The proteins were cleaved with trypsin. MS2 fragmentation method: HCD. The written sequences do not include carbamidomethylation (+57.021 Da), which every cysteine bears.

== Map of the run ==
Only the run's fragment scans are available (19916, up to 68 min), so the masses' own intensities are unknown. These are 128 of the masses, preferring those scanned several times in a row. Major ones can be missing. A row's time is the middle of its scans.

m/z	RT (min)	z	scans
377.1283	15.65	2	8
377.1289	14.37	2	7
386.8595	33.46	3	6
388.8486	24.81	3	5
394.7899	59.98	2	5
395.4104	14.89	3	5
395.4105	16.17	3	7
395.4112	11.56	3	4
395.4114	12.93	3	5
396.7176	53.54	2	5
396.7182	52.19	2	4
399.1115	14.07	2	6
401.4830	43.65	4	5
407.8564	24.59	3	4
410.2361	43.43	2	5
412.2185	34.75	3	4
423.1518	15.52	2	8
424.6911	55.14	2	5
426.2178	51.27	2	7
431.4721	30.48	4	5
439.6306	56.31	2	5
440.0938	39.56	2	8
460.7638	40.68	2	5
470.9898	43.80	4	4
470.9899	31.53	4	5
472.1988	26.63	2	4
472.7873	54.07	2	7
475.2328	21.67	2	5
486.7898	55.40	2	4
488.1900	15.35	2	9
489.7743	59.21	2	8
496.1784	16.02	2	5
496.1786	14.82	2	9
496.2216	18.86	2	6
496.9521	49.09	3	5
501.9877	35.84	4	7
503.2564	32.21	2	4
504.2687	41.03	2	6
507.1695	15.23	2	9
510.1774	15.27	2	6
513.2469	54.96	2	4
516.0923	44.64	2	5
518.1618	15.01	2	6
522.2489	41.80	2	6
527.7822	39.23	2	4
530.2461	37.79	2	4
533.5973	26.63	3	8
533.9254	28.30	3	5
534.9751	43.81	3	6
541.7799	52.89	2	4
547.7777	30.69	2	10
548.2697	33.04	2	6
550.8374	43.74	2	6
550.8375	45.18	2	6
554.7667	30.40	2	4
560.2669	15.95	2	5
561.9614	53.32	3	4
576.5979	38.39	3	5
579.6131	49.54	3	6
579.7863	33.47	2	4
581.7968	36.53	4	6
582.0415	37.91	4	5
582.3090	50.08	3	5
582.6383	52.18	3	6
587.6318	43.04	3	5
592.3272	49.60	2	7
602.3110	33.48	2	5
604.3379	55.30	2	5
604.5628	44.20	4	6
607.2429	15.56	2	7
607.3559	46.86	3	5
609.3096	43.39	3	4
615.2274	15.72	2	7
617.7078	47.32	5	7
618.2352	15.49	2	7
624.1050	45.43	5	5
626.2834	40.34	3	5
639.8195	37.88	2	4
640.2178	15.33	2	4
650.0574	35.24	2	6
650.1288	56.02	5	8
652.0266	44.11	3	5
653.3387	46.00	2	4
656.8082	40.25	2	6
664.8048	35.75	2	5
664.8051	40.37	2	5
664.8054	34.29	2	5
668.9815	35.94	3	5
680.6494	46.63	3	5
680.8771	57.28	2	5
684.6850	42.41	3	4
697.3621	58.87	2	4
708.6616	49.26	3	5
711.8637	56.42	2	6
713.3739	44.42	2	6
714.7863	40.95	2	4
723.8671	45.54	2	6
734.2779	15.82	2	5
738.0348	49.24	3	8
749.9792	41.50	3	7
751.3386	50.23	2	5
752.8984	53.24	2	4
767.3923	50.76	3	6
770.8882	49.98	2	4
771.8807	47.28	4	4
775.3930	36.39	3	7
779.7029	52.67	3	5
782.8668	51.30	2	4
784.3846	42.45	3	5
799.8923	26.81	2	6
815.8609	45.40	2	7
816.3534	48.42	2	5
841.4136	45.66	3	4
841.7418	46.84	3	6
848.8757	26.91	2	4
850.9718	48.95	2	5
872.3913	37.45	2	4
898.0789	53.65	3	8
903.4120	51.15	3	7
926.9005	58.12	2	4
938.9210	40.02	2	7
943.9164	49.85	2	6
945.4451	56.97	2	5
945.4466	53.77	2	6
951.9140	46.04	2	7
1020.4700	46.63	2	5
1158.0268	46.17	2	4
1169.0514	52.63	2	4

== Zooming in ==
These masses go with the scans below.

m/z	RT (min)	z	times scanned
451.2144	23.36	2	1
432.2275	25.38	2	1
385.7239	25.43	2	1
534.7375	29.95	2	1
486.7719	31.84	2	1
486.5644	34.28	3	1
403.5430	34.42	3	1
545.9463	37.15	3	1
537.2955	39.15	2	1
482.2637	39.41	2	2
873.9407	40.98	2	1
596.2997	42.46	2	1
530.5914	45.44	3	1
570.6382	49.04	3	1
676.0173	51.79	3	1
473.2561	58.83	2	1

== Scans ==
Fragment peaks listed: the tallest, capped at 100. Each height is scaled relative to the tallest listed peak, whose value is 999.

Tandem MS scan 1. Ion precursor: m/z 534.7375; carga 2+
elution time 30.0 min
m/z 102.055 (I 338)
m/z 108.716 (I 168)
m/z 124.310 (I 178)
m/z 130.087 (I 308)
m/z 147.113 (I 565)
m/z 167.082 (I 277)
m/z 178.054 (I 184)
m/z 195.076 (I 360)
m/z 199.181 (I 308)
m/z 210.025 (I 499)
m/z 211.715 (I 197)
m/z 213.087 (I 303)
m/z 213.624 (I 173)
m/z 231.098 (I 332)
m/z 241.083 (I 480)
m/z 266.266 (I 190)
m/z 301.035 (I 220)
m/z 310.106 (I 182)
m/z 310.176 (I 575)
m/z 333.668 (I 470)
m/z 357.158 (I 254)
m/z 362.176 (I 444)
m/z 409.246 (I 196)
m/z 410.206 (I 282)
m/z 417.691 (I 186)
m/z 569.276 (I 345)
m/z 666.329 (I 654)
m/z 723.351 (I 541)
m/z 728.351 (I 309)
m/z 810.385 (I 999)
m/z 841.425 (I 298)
Rank 1: EESGPCVYK
Confidence in the match: 99%
Annotated peaks: 147.113 -> y1, 310.176 -> y2, 409.246 -> y3, 569.276 -> y4, 666.329 -> y5, 333.668 -> y5^2, 723.351 -> y6, 362.176 -> y6^2, 810.385 -> y7, 130.087 -> y1-NH3, 241.083 -> b2-H2O, 102.055 -> a1, 231.098 -> a2, 357.158 -> internal PCV

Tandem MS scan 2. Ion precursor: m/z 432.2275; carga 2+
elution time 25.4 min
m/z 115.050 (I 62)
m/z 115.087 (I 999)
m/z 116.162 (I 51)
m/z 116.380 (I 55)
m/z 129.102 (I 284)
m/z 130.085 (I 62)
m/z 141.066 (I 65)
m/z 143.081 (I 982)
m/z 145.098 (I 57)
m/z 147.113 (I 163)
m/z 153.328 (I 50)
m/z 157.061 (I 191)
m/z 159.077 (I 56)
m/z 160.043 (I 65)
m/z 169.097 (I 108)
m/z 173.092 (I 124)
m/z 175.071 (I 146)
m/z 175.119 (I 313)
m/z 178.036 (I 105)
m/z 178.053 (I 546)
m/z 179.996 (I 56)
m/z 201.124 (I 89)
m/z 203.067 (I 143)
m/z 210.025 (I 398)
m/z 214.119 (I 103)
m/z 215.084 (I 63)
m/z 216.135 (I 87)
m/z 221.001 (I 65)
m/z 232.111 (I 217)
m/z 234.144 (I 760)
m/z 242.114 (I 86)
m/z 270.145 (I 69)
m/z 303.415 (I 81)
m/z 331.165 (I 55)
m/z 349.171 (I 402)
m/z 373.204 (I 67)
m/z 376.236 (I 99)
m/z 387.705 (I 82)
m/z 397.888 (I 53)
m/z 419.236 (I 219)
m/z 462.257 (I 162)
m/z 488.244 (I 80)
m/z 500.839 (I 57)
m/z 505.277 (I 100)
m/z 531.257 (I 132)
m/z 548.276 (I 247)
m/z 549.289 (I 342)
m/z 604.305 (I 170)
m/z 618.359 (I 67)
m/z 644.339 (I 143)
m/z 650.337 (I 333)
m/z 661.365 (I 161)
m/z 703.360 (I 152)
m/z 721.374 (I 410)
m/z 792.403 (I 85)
Rank 1: AAATSLN[Deamidated]SK
Confidence in the match: 99%
Annotated peaks: 147.113 -> y1, 234.144 -> y2, 349.171 -> y3, 462.257 -> y4, 549.289 -> y5, 650.337 -> y6, 721.374 -> y7, 792.403 -> y8, 143.081 -> b2, 214.119 -> b3, 129.102 -> y1-H2O, 130.085 -> y1-NH3, 216.135 -> y2-H2O, 331.165 -> y3-H2O, 703.360 -> y7-H2O, 387.705 -> y8-H2O^2, 115.087 -> a2, 145.098 -> internal AT-CO, 173.092 -> internal AT, 175.071 -> internal N[Deamidated]S-CO, 201.124 -> internal SL, 203.067 -> internal N[Deamidated]S

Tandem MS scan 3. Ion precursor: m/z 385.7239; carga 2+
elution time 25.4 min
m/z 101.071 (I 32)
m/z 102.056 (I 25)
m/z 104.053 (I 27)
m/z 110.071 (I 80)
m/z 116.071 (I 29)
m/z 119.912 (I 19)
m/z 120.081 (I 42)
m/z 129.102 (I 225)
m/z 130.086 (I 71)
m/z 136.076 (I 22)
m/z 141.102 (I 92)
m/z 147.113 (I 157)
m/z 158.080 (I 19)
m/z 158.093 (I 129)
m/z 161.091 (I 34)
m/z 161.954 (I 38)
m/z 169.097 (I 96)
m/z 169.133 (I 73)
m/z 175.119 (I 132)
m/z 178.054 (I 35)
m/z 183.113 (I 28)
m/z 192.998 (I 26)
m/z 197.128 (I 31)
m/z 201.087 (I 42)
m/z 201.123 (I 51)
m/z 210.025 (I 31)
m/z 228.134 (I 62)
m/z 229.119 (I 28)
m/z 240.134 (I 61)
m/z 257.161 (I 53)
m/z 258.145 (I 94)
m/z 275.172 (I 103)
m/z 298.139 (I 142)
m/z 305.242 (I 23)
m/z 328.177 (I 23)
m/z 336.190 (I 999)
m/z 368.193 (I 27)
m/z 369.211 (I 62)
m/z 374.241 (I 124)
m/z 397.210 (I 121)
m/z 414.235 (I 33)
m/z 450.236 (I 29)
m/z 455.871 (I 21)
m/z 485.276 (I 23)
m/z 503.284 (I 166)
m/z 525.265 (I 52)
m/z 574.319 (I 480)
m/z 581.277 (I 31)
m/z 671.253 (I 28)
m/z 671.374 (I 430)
Rank 1: VPAEVQK
Confidence in the match: 99%
Annotated peaks: 147.113 -> y1, 275.172 -> y2, 374.241 -> y3, 503.284 -> y4, 574.319 -> y5, 671.374 -> y6, 336.190 -> y6^2, 197.128 -> b2, 397.210 -> b4, 129.102 -> y1-H2O, 130.086 -> y1-NH3, 257.161 -> y2-H2O, 258.145 -> y2-NH3, 485.276 -> y4-H2O, 169.133 -> a2, 369.211 -> a4, 141.102 -> internal PA-CO, 169.097 -> internal PA, 201.087 -> internal AE, 201.123 -> internal EV-CO, 228.134 -> internal VQ, 229.119 -> internal EV, 298.139 -> internal PAE, 525.265 -> internal PAEVQ, 101.071 -> imm. Q, 102.056 -> imm. E

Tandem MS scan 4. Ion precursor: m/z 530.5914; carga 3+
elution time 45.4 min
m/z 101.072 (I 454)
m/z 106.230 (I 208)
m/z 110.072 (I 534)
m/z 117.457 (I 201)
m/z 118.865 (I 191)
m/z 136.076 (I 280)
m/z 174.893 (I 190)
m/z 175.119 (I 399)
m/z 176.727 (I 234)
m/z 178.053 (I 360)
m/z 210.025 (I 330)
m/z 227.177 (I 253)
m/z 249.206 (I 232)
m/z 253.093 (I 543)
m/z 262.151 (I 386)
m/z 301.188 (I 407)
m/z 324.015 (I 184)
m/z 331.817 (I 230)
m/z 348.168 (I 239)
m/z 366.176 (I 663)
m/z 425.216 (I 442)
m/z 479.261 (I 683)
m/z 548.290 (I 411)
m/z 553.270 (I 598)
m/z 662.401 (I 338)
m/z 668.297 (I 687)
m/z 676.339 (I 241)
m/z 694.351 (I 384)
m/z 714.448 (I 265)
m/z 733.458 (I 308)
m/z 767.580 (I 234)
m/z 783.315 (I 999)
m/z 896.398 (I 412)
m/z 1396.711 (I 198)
Rank 1: HDLLSQLDDQYSR
Confidence in the match: 99%
Annotated peaks: 175.119 -> y1, 262.151 -> y2, 425.216 -> y3, 553.270 -> y4, 668.297 -> y5, 253.093 -> b2, 366.176 -> b3, 479.261 -> b4, 694.351 -> b6, 348.168 -> b3-H2O, 676.339 -> b6-H2O, 227.177 -> internal LL, 101.072 -> imm. Q, 110.072 -> imm. H, 136.076 -> imm. Y

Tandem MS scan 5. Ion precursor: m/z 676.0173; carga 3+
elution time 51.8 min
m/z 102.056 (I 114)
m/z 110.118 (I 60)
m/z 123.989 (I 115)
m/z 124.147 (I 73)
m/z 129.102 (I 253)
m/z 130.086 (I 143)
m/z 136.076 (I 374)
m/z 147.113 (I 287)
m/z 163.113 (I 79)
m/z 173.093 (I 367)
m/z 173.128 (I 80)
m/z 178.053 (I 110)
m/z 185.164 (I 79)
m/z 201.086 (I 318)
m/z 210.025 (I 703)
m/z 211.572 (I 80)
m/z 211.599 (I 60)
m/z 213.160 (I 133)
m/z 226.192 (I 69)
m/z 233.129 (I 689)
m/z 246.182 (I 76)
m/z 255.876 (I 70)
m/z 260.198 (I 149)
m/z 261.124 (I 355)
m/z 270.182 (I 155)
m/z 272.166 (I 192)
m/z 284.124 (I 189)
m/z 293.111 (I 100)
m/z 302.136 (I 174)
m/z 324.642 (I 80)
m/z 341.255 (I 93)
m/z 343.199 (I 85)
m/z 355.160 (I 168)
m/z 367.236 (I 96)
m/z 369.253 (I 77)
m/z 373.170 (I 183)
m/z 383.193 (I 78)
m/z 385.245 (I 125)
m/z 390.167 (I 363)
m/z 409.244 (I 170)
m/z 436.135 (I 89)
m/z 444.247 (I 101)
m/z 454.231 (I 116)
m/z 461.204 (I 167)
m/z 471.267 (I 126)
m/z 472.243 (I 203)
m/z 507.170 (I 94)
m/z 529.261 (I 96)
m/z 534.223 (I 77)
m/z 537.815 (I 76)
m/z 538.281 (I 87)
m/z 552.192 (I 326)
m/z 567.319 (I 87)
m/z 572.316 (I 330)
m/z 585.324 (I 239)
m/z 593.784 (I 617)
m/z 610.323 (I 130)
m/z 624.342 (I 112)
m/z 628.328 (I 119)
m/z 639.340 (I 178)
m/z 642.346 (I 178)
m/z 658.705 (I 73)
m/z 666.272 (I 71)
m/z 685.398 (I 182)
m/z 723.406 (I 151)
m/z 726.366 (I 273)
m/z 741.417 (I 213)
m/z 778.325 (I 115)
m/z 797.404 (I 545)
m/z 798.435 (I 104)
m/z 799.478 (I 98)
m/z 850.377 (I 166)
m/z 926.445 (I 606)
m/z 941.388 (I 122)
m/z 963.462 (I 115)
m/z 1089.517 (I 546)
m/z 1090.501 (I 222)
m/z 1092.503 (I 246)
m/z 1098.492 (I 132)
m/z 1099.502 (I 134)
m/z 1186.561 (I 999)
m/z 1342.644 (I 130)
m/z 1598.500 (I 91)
Rank 1: AETAVLVGVPYEASTEYVK
Confidence in the match: 99%
Annotated peaks: 147.113 -> y1, 246.182 -> y2, 409.244 -> y3, 538.281 -> y4, 639.340 -> y5, 726.366 -> y6, 797.404 -> y7, 926.445 -> y8, 1089.517 -> y9, 1186.561 -> y10, 593.784 -> y10^2, 1342.644 -> y12, 201.086 -> b2, 302.136 -> b3, 373.170 -> b4, 472.243 -> b5, 585.324 -> b6, 741.417 -> b8, 129.102 -> y1-H2O, 130.086 -> y1-NH3, 284.124 -> b3-H2O, 355.160 -> b4-H2O, 454.231 -> b5-H2O, 567.319 -> b6-H2O, 723.406 -> b8-H2O, 173.093 -> a2, 444.247 -> a5, 185.164 -> internal VL-CO, 213.160 -> internal VL, 233.129 -> internal PY-CO, 261.124 -> internal PY, 270.182 -> internal LVG, 293.111 -> internal YE, 385.245 -> internal TAVL, 390.167 -> internal PYE, 461.204 -> internal PYEA, 102.056 -> imm. E, 136.076 -> imm. Y

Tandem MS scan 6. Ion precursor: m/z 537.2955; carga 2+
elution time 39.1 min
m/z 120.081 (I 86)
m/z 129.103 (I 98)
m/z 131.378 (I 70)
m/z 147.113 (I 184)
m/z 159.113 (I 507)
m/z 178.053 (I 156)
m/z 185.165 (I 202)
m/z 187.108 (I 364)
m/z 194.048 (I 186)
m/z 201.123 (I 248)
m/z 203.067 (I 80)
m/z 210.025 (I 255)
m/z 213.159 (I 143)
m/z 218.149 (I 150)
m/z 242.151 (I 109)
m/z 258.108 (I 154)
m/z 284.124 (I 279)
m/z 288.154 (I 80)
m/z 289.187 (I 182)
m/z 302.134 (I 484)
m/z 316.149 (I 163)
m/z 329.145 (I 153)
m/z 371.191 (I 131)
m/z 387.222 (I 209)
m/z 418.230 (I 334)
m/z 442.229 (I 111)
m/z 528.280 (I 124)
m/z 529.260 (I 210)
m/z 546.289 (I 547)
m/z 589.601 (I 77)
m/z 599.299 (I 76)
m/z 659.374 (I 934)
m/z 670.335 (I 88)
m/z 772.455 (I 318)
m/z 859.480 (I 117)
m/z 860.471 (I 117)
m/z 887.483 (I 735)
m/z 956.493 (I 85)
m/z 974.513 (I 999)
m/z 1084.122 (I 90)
Rank 1: VSDILQEAAK
Confidence in the match: 99%
Annotated peaks: 147.113 -> y1, 218.149 -> y2, 289.187 -> y3, 418.230 -> y4, 546.289 -> y5, 659.374 -> y6, 772.455 -> y7, 887.483 -> y8, 974.513 -> y9, 187.108 -> b2, 302.134 -> b3, 129.103 -> y1-H2O, 201.123 -> y2-NH3, 528.280 -> y5-H2O, 529.260 -> y5-NH3, 284.124 -> b3-H2O, 159.113 -> a2, 203.067 -> internal SD, 242.151 -> internal LQ, 258.108 -> internal QE, 316.149 -> internal SDI, 329.145 -> internal QEA, 371.191 -> internal LQE, 442.229 -> internal LQEA

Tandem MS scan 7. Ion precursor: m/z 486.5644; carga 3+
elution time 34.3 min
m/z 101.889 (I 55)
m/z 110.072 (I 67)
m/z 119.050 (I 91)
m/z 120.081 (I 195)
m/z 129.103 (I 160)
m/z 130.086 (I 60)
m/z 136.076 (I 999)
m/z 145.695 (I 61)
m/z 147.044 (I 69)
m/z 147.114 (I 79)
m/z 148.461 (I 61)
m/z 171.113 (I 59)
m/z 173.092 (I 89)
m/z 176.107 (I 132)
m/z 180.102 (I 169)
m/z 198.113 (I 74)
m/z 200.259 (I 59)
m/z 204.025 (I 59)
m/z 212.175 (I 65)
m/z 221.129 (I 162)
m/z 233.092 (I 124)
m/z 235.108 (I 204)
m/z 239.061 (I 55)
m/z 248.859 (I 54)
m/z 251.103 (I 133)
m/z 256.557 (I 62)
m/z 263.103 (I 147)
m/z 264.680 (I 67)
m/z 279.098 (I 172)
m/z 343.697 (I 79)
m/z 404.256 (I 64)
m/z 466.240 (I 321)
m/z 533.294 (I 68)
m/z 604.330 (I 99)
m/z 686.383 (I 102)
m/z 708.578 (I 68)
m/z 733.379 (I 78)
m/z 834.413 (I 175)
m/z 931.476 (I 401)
Rank 1: YDFTPTEAEKEK
Confidence in the match: 99%
Annotated peaks: 147.114 -> y1, 404.256 -> y3, 533.294 -> y4, 604.330 -> y5, 733.379 -> y6, 834.413 -> y7, 931.476 -> y8, 466.240 -> y8^2, 279.098 -> b2, 129.103 -> y1-H2O, 130.086 -> y1-NH3, 251.103 -> a2, 235.108 -> internal DF-CO, 263.103 -> internal DF, 120.081 -> imm. F, 136.076 -> imm. Y

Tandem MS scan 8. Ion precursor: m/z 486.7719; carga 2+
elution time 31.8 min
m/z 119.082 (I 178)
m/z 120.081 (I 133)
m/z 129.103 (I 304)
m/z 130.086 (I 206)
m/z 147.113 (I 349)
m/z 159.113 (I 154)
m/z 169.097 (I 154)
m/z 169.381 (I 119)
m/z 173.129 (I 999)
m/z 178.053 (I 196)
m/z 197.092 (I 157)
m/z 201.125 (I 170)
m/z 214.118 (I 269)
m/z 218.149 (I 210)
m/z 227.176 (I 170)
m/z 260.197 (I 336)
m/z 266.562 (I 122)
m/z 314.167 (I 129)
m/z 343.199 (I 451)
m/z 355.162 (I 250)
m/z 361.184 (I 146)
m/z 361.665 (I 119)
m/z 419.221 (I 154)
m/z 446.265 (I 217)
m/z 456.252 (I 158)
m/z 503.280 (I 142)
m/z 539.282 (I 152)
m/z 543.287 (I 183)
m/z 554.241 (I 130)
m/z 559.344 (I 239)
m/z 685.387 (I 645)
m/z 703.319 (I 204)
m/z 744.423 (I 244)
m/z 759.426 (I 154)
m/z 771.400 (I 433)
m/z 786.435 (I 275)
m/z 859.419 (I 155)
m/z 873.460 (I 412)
Rank 1: VNEAIVEAK
Confidence in the match: 95%
Annotated peaks: 147.113 -> y1, 218.149 -> y2, 446.265 -> y4, 559.344 -> y5, 759.426 -> y7, 873.460 -> y8, 214.118 -> b2, 129.103 -> y1-H2O, 130.086 -> y1-NH3, 201.125 -> y2-NH3, 197.092 -> b2-NH3

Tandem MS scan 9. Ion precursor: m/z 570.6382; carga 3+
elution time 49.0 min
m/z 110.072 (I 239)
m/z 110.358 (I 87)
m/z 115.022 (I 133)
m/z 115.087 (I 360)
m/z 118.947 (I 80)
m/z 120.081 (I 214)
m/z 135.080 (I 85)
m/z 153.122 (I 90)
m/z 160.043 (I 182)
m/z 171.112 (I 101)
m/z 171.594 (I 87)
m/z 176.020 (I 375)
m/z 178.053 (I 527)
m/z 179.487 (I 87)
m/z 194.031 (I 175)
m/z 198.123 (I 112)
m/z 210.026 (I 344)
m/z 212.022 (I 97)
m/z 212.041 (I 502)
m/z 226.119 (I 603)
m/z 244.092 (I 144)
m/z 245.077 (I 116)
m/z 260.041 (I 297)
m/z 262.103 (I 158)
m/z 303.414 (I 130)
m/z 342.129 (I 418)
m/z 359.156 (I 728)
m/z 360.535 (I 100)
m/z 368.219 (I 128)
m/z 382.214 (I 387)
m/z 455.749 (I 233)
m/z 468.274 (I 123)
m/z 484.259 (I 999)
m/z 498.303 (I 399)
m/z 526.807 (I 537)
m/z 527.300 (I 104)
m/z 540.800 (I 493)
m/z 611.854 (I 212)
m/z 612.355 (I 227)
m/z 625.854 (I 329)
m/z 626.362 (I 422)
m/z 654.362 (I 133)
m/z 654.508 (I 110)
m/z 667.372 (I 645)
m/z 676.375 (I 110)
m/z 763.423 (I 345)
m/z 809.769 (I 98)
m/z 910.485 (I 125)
Rank 1: RLLDQHFGLGLTPQD
Confidence in the match: 99%
Annotated peaks: 262.103 -> y2, 359.156 -> y3, 498.303 -> b4, 626.362 -> b5, 763.423 -> b6, 382.214 -> b6^2, 910.485 -> b7, 455.749 -> b7^2, 484.259 -> b8^2, 540.800 -> b9^2, 625.854 -> b11^2, 676.375 -> b12^2, 244.092 -> y2-H2O, 245.077 -> y2-NH3, 342.129 -> y3-NH3, 667.372 -> b12-H2O^2, 171.112 -> internal GL, 198.123 -> internal PQ-CO, 226.119 -> internal PQ, 110.072 -> imm. H, 120.081 -> imm. F

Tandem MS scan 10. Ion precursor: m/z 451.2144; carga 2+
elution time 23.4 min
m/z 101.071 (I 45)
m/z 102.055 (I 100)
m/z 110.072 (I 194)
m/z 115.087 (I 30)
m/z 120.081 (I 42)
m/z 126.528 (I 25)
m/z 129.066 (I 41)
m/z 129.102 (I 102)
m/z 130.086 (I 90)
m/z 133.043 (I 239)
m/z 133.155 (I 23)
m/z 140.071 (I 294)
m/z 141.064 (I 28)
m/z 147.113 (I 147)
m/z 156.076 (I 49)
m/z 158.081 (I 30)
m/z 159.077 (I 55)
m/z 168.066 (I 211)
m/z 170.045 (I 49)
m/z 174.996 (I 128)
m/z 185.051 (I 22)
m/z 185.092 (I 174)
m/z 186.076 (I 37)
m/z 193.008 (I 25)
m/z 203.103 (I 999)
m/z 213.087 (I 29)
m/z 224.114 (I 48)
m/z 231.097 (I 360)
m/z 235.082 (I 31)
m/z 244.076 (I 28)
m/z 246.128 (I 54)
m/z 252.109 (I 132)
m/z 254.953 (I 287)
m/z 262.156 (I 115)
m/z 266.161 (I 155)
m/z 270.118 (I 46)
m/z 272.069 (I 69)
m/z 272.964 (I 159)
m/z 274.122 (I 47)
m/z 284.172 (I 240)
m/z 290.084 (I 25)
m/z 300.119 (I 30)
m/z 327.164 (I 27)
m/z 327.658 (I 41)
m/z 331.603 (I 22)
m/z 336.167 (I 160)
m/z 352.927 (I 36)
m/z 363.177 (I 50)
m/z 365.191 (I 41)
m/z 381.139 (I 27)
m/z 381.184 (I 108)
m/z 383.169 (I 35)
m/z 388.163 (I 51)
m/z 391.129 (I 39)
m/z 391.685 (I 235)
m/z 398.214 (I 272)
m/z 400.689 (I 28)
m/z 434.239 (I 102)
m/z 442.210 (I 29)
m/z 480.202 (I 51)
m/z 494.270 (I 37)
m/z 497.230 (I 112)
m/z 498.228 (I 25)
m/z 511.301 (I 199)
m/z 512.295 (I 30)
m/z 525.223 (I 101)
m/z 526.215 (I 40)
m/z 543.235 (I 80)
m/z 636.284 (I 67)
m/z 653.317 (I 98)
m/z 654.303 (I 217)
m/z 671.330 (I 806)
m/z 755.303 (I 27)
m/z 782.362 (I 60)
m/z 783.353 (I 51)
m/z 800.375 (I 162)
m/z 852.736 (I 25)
Rank 1: TECLNHK
Confidence in the match: 99%
Annotated peaks: 147.113 -> y1, 284.172 -> y2, 398.214 -> y3, 511.301 -> y4, 671.330 -> y5, 336.167 -> y5^2, 800.375 -> y6, 400.689 -> y6^2, 231.097 -> b2, 391.129 -> b3, 129.102 -> y1-H2O, 130.086 -> y1-NH3, 266.161 -> y2-H2O, 381.184 -> y3-NH3, 494.270 -> y4-NH3, 654.303 -> y5-NH3, 327.658 -> y5-NH3^2, 782.362 -> y6-H2O, 783.353 -> y6-NH3, 391.685 -> y6-H2O^2, 213.087 -> b2-H2O, 203.103 -> a2, 442.210 -> precursor-H2O^2, 224.114 -> internal NH-CO, 246.128 -> internal CL-CO, 252.109 -> internal NH, 274.122 -> internal CL, 365.191 -> internal LNH, 388.163 -> internal CLN, 525.223 -> internal CLNH, 102.055 -> imm. E, 110.072 -> imm. H, 133.043 -> imm. C(cam)

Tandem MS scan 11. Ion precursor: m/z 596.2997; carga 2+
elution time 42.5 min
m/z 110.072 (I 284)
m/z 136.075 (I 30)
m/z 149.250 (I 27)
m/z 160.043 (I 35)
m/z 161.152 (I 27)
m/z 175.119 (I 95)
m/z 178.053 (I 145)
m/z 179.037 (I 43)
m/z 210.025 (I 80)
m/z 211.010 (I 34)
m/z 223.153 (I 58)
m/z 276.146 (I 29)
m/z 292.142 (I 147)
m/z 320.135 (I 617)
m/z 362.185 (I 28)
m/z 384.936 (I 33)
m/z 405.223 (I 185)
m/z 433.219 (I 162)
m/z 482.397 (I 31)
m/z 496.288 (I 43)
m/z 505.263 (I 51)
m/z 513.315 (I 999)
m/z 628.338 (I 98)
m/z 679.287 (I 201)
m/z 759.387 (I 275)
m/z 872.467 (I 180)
Rank 1: [Gln->pyro-Glu]-QAHLMDPQLR
Confidence in the match: 99%
Annotated peaks: 175.119 -> y1, 513.315 -> y4, 628.338 -> y5, 759.387 -> y6, 872.467 -> y7, 505.263 -> y8^2, 320.135 -> b3, 433.219 -> b4, 679.287 -> b6, 496.288 -> y4-NH3, 292.142 -> a3, 405.223 -> a4, 110.072 -> imm. H

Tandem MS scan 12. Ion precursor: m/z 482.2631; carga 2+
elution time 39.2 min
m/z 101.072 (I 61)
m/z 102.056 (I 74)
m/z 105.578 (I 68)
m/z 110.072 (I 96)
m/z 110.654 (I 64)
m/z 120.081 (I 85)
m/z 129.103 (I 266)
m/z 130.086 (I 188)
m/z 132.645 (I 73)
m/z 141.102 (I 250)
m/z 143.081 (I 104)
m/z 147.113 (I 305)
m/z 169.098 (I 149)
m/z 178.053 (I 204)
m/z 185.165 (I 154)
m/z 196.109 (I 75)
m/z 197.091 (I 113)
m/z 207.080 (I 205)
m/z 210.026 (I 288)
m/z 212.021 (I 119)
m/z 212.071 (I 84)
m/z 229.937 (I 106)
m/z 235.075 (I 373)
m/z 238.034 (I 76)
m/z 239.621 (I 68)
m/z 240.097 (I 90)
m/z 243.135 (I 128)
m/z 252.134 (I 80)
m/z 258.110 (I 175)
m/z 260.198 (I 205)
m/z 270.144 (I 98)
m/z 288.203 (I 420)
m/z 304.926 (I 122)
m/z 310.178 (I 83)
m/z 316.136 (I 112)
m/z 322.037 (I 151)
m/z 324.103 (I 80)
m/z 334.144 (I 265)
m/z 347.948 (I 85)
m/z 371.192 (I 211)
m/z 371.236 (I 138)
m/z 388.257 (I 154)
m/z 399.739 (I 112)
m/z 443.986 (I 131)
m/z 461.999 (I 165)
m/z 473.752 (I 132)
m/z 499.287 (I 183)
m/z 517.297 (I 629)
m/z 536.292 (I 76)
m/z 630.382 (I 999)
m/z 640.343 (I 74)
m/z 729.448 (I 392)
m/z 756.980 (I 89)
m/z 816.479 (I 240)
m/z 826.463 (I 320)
Rank 1: M[Oxidation]SVLEQLK
Confidence in the match: 99%
Annotated peaks: 147.113 -> y1, 260.198 -> y2, 388.257 -> y3, 517.297 -> y4, 630.382 -> y5, 729.448 -> y6, 816.479 -> y7, 235.075 -> b2, 334.144 -> b3, 129.103 -> y1-H2O, 130.086 -> y1-NH3, 499.287 -> y4-H2O, 399.739 -> y7-H2O^2, 270.144 -> b3-CH4SO, 316.136 -> b3-H2O, 207.080 -> a2, 473.752 -> precursor-NH3^2, 240.097 -> internal EQ-H2O, 243.135 -> internal LE, 258.110 -> internal EQ, 371.192 -> internal LEQ, 101.072 -> imm. Q, 102.056 -> imm. E

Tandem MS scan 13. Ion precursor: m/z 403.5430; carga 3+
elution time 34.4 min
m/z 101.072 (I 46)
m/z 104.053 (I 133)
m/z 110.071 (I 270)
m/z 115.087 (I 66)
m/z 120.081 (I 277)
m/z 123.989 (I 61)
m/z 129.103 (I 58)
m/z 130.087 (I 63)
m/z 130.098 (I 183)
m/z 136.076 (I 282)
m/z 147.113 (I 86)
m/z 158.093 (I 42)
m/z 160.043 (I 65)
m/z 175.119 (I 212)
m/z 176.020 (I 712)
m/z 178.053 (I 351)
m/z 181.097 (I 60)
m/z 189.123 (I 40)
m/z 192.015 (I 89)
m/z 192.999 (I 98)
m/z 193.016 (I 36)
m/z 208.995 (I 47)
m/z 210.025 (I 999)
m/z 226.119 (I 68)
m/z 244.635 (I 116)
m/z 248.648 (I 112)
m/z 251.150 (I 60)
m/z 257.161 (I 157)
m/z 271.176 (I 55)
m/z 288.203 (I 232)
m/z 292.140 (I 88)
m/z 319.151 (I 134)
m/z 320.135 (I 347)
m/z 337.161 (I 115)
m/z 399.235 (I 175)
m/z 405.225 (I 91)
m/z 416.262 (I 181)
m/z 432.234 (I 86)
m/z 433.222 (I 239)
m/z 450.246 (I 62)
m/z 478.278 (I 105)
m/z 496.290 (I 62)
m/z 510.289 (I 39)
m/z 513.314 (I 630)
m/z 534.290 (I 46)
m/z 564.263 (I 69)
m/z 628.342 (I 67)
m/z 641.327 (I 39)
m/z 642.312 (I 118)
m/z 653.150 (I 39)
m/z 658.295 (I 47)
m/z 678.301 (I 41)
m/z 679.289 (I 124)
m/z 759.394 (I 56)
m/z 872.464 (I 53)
Compared with scan 11, the neutral mass is about 17.02 Da heavier. The peaks in common include that scan's y1, y4, y5 and y7. Moved by the same mass: that scan's b3 to 337.161, b4 to 450.246.
Rank 1: QAHLMDPQLR
Confidence in the match: 99%
Annotated peaks: 175.119 -> y1, 288.203 -> y2, 416.262 -> y3, 513.314 -> y4, 257.161 -> y4^2, 628.342 -> y5, 872.464 -> y7, 337.161 -> b3, 450.246 -> b4, 158.093 -> y1-NH3, 271.176 -> y2-NH3, 399.235 -> y3-NH3, 496.290 -> y4-NH3, 248.648 -> y4-NH3^2, 319.151 -> b3-H2O, 320.135 -> b3-NH3, 432.234 -> b4-H2O, 433.222 -> b4-NH3, 564.263 -> b5-NH3, 678.301 -> b6-H2O, 679.289 -> b6-NH3, 101.072 -> a1, 226.119 -> internal PQ, 251.150 -> internal HL, 104.053 -> imm. M, 110.071 -> imm. H

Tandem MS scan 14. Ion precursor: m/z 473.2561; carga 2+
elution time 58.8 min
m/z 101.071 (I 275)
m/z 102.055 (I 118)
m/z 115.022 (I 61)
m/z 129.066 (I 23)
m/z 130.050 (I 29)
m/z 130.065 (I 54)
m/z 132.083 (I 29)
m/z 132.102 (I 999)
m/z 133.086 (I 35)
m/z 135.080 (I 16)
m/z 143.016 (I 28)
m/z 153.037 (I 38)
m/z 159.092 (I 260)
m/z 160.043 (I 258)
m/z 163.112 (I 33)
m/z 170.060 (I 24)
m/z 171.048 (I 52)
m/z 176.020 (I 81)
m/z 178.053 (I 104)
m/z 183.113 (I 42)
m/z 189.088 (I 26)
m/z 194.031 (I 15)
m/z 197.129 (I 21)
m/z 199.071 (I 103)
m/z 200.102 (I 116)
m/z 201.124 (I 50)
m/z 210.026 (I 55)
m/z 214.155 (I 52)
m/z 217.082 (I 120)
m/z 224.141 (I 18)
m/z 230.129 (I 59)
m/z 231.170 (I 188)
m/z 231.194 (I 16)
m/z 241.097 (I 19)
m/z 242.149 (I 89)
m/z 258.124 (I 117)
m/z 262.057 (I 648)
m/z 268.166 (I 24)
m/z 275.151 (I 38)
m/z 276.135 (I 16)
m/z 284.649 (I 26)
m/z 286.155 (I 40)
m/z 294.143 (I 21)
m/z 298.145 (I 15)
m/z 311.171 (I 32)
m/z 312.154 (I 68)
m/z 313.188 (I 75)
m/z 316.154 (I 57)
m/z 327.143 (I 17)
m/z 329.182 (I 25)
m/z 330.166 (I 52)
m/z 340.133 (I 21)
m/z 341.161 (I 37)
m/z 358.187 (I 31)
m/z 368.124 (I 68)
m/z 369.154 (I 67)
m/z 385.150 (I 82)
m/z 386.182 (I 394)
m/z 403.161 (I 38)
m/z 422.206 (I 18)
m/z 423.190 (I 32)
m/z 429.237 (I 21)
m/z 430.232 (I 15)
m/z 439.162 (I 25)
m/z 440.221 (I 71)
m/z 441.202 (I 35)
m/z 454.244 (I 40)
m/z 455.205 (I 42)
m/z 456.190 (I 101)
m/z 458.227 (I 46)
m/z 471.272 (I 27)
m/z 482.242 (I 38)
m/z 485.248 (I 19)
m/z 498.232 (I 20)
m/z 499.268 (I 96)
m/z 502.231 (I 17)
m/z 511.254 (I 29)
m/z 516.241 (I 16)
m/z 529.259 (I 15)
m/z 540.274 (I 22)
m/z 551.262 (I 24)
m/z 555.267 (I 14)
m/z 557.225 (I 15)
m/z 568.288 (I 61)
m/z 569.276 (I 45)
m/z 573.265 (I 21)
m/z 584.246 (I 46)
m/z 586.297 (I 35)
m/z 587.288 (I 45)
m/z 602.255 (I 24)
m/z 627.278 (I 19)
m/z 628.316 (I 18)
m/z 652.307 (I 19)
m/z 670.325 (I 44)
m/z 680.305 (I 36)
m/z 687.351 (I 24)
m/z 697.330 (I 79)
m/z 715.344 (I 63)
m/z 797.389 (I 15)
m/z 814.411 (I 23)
Rank 1: WAQLSEVL
Confidence in the match: 99%
Annotated peaks: 132.102 -> y1, 231.170 -> y2, 258.124 -> b2, 386.182 -> b3, 499.268 -> b4, 586.297 -> b5, 715.344 -> b6, 814.411 -> b7, 429.237 -> y4-H2O, 369.154 -> b3-NH3, 482.242 -> b4-NH3, 568.288 -> b5-H2O, 569.276 -> b5-NH3, 697.330 -> b6-H2O, 797.389 -> b7-NH3, 230.129 -> a2, 358.187 -> a3, 471.272 -> a4, 687.351 -> a6, 311.171 -> internal QLS-H2O, 312.154 -> internal LSE-H2O, 313.188 -> internal AQL, 329.182 -> internal QLS, 330.166 -> internal LSE, 458.227 -> internal QLSE, 101.071 -> imm. Q, 102.055 -> imm. E, 159.092 -> imm. W

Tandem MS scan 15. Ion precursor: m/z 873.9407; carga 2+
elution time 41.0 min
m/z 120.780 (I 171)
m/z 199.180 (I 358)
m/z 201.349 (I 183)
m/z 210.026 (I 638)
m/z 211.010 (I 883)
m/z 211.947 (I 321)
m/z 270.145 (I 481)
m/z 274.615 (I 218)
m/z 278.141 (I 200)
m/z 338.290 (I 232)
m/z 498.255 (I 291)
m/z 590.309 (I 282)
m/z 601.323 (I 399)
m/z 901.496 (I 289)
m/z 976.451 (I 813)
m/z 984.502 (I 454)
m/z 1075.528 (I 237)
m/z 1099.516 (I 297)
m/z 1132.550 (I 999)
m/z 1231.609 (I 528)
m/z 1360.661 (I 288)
Rank 1: VSTVEVGVGDVDGTTSPK
Confidence in the match: 90%
Annotated peaks: 590.309 -> y6, 976.451 -> y10, 1075.528 -> y11, 1132.550 -> y12, 1231.609 -> y13, 1360.661 -> y14, 270.145 -> b3-H2O, 498.255 -> b5-H2O

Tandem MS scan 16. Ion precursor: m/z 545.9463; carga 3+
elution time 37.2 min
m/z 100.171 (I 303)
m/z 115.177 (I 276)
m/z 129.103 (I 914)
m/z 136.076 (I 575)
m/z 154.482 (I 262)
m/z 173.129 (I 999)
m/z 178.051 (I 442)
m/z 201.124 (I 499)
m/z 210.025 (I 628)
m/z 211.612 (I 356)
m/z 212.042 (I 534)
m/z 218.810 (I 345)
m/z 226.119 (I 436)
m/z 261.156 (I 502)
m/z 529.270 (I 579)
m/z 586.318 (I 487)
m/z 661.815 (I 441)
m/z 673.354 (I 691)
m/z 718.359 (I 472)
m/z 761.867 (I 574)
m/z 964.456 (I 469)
Rank 1: LSLDDKYQSPVENK
Confidence in the match: 99%
Annotated peaks: 261.156 -> y2, 586.318 -> y5, 673.354 -> y6, 964.456 -> y8, 661.815 -> y11^2, 718.359 -> y12^2, 761.867 -> y13^2, 201.124 -> b2, 129.103 -> y1-H2O, 173.129 -> a2, 136.076 -> imm. Y

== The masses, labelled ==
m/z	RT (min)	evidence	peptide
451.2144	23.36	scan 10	TECLNHK
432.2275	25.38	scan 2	AAATSLN[Deamidated]SK
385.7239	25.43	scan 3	VPAEVQK
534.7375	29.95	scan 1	EESGPCVYK
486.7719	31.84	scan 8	VNEAIVEAK
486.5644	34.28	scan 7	YDFTPTEAEKEK
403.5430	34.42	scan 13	QAHLMDPQLR
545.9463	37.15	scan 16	LSLDDKYQSPVENK
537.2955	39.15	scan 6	VSDILQEAAK
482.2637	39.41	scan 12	M[Oxidation]SVLEQLK
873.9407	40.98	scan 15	VSTVEVGVGDVDGTTSPK
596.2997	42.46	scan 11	[Gln->pyro-Glu]-QAHLMDPQLR
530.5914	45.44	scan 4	HDLLSQLDDQYSR
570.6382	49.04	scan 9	RLLDQHFGLGLTPQD
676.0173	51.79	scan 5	AETAVLVGVPYEASTEYVK
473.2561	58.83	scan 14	WAQLSEVL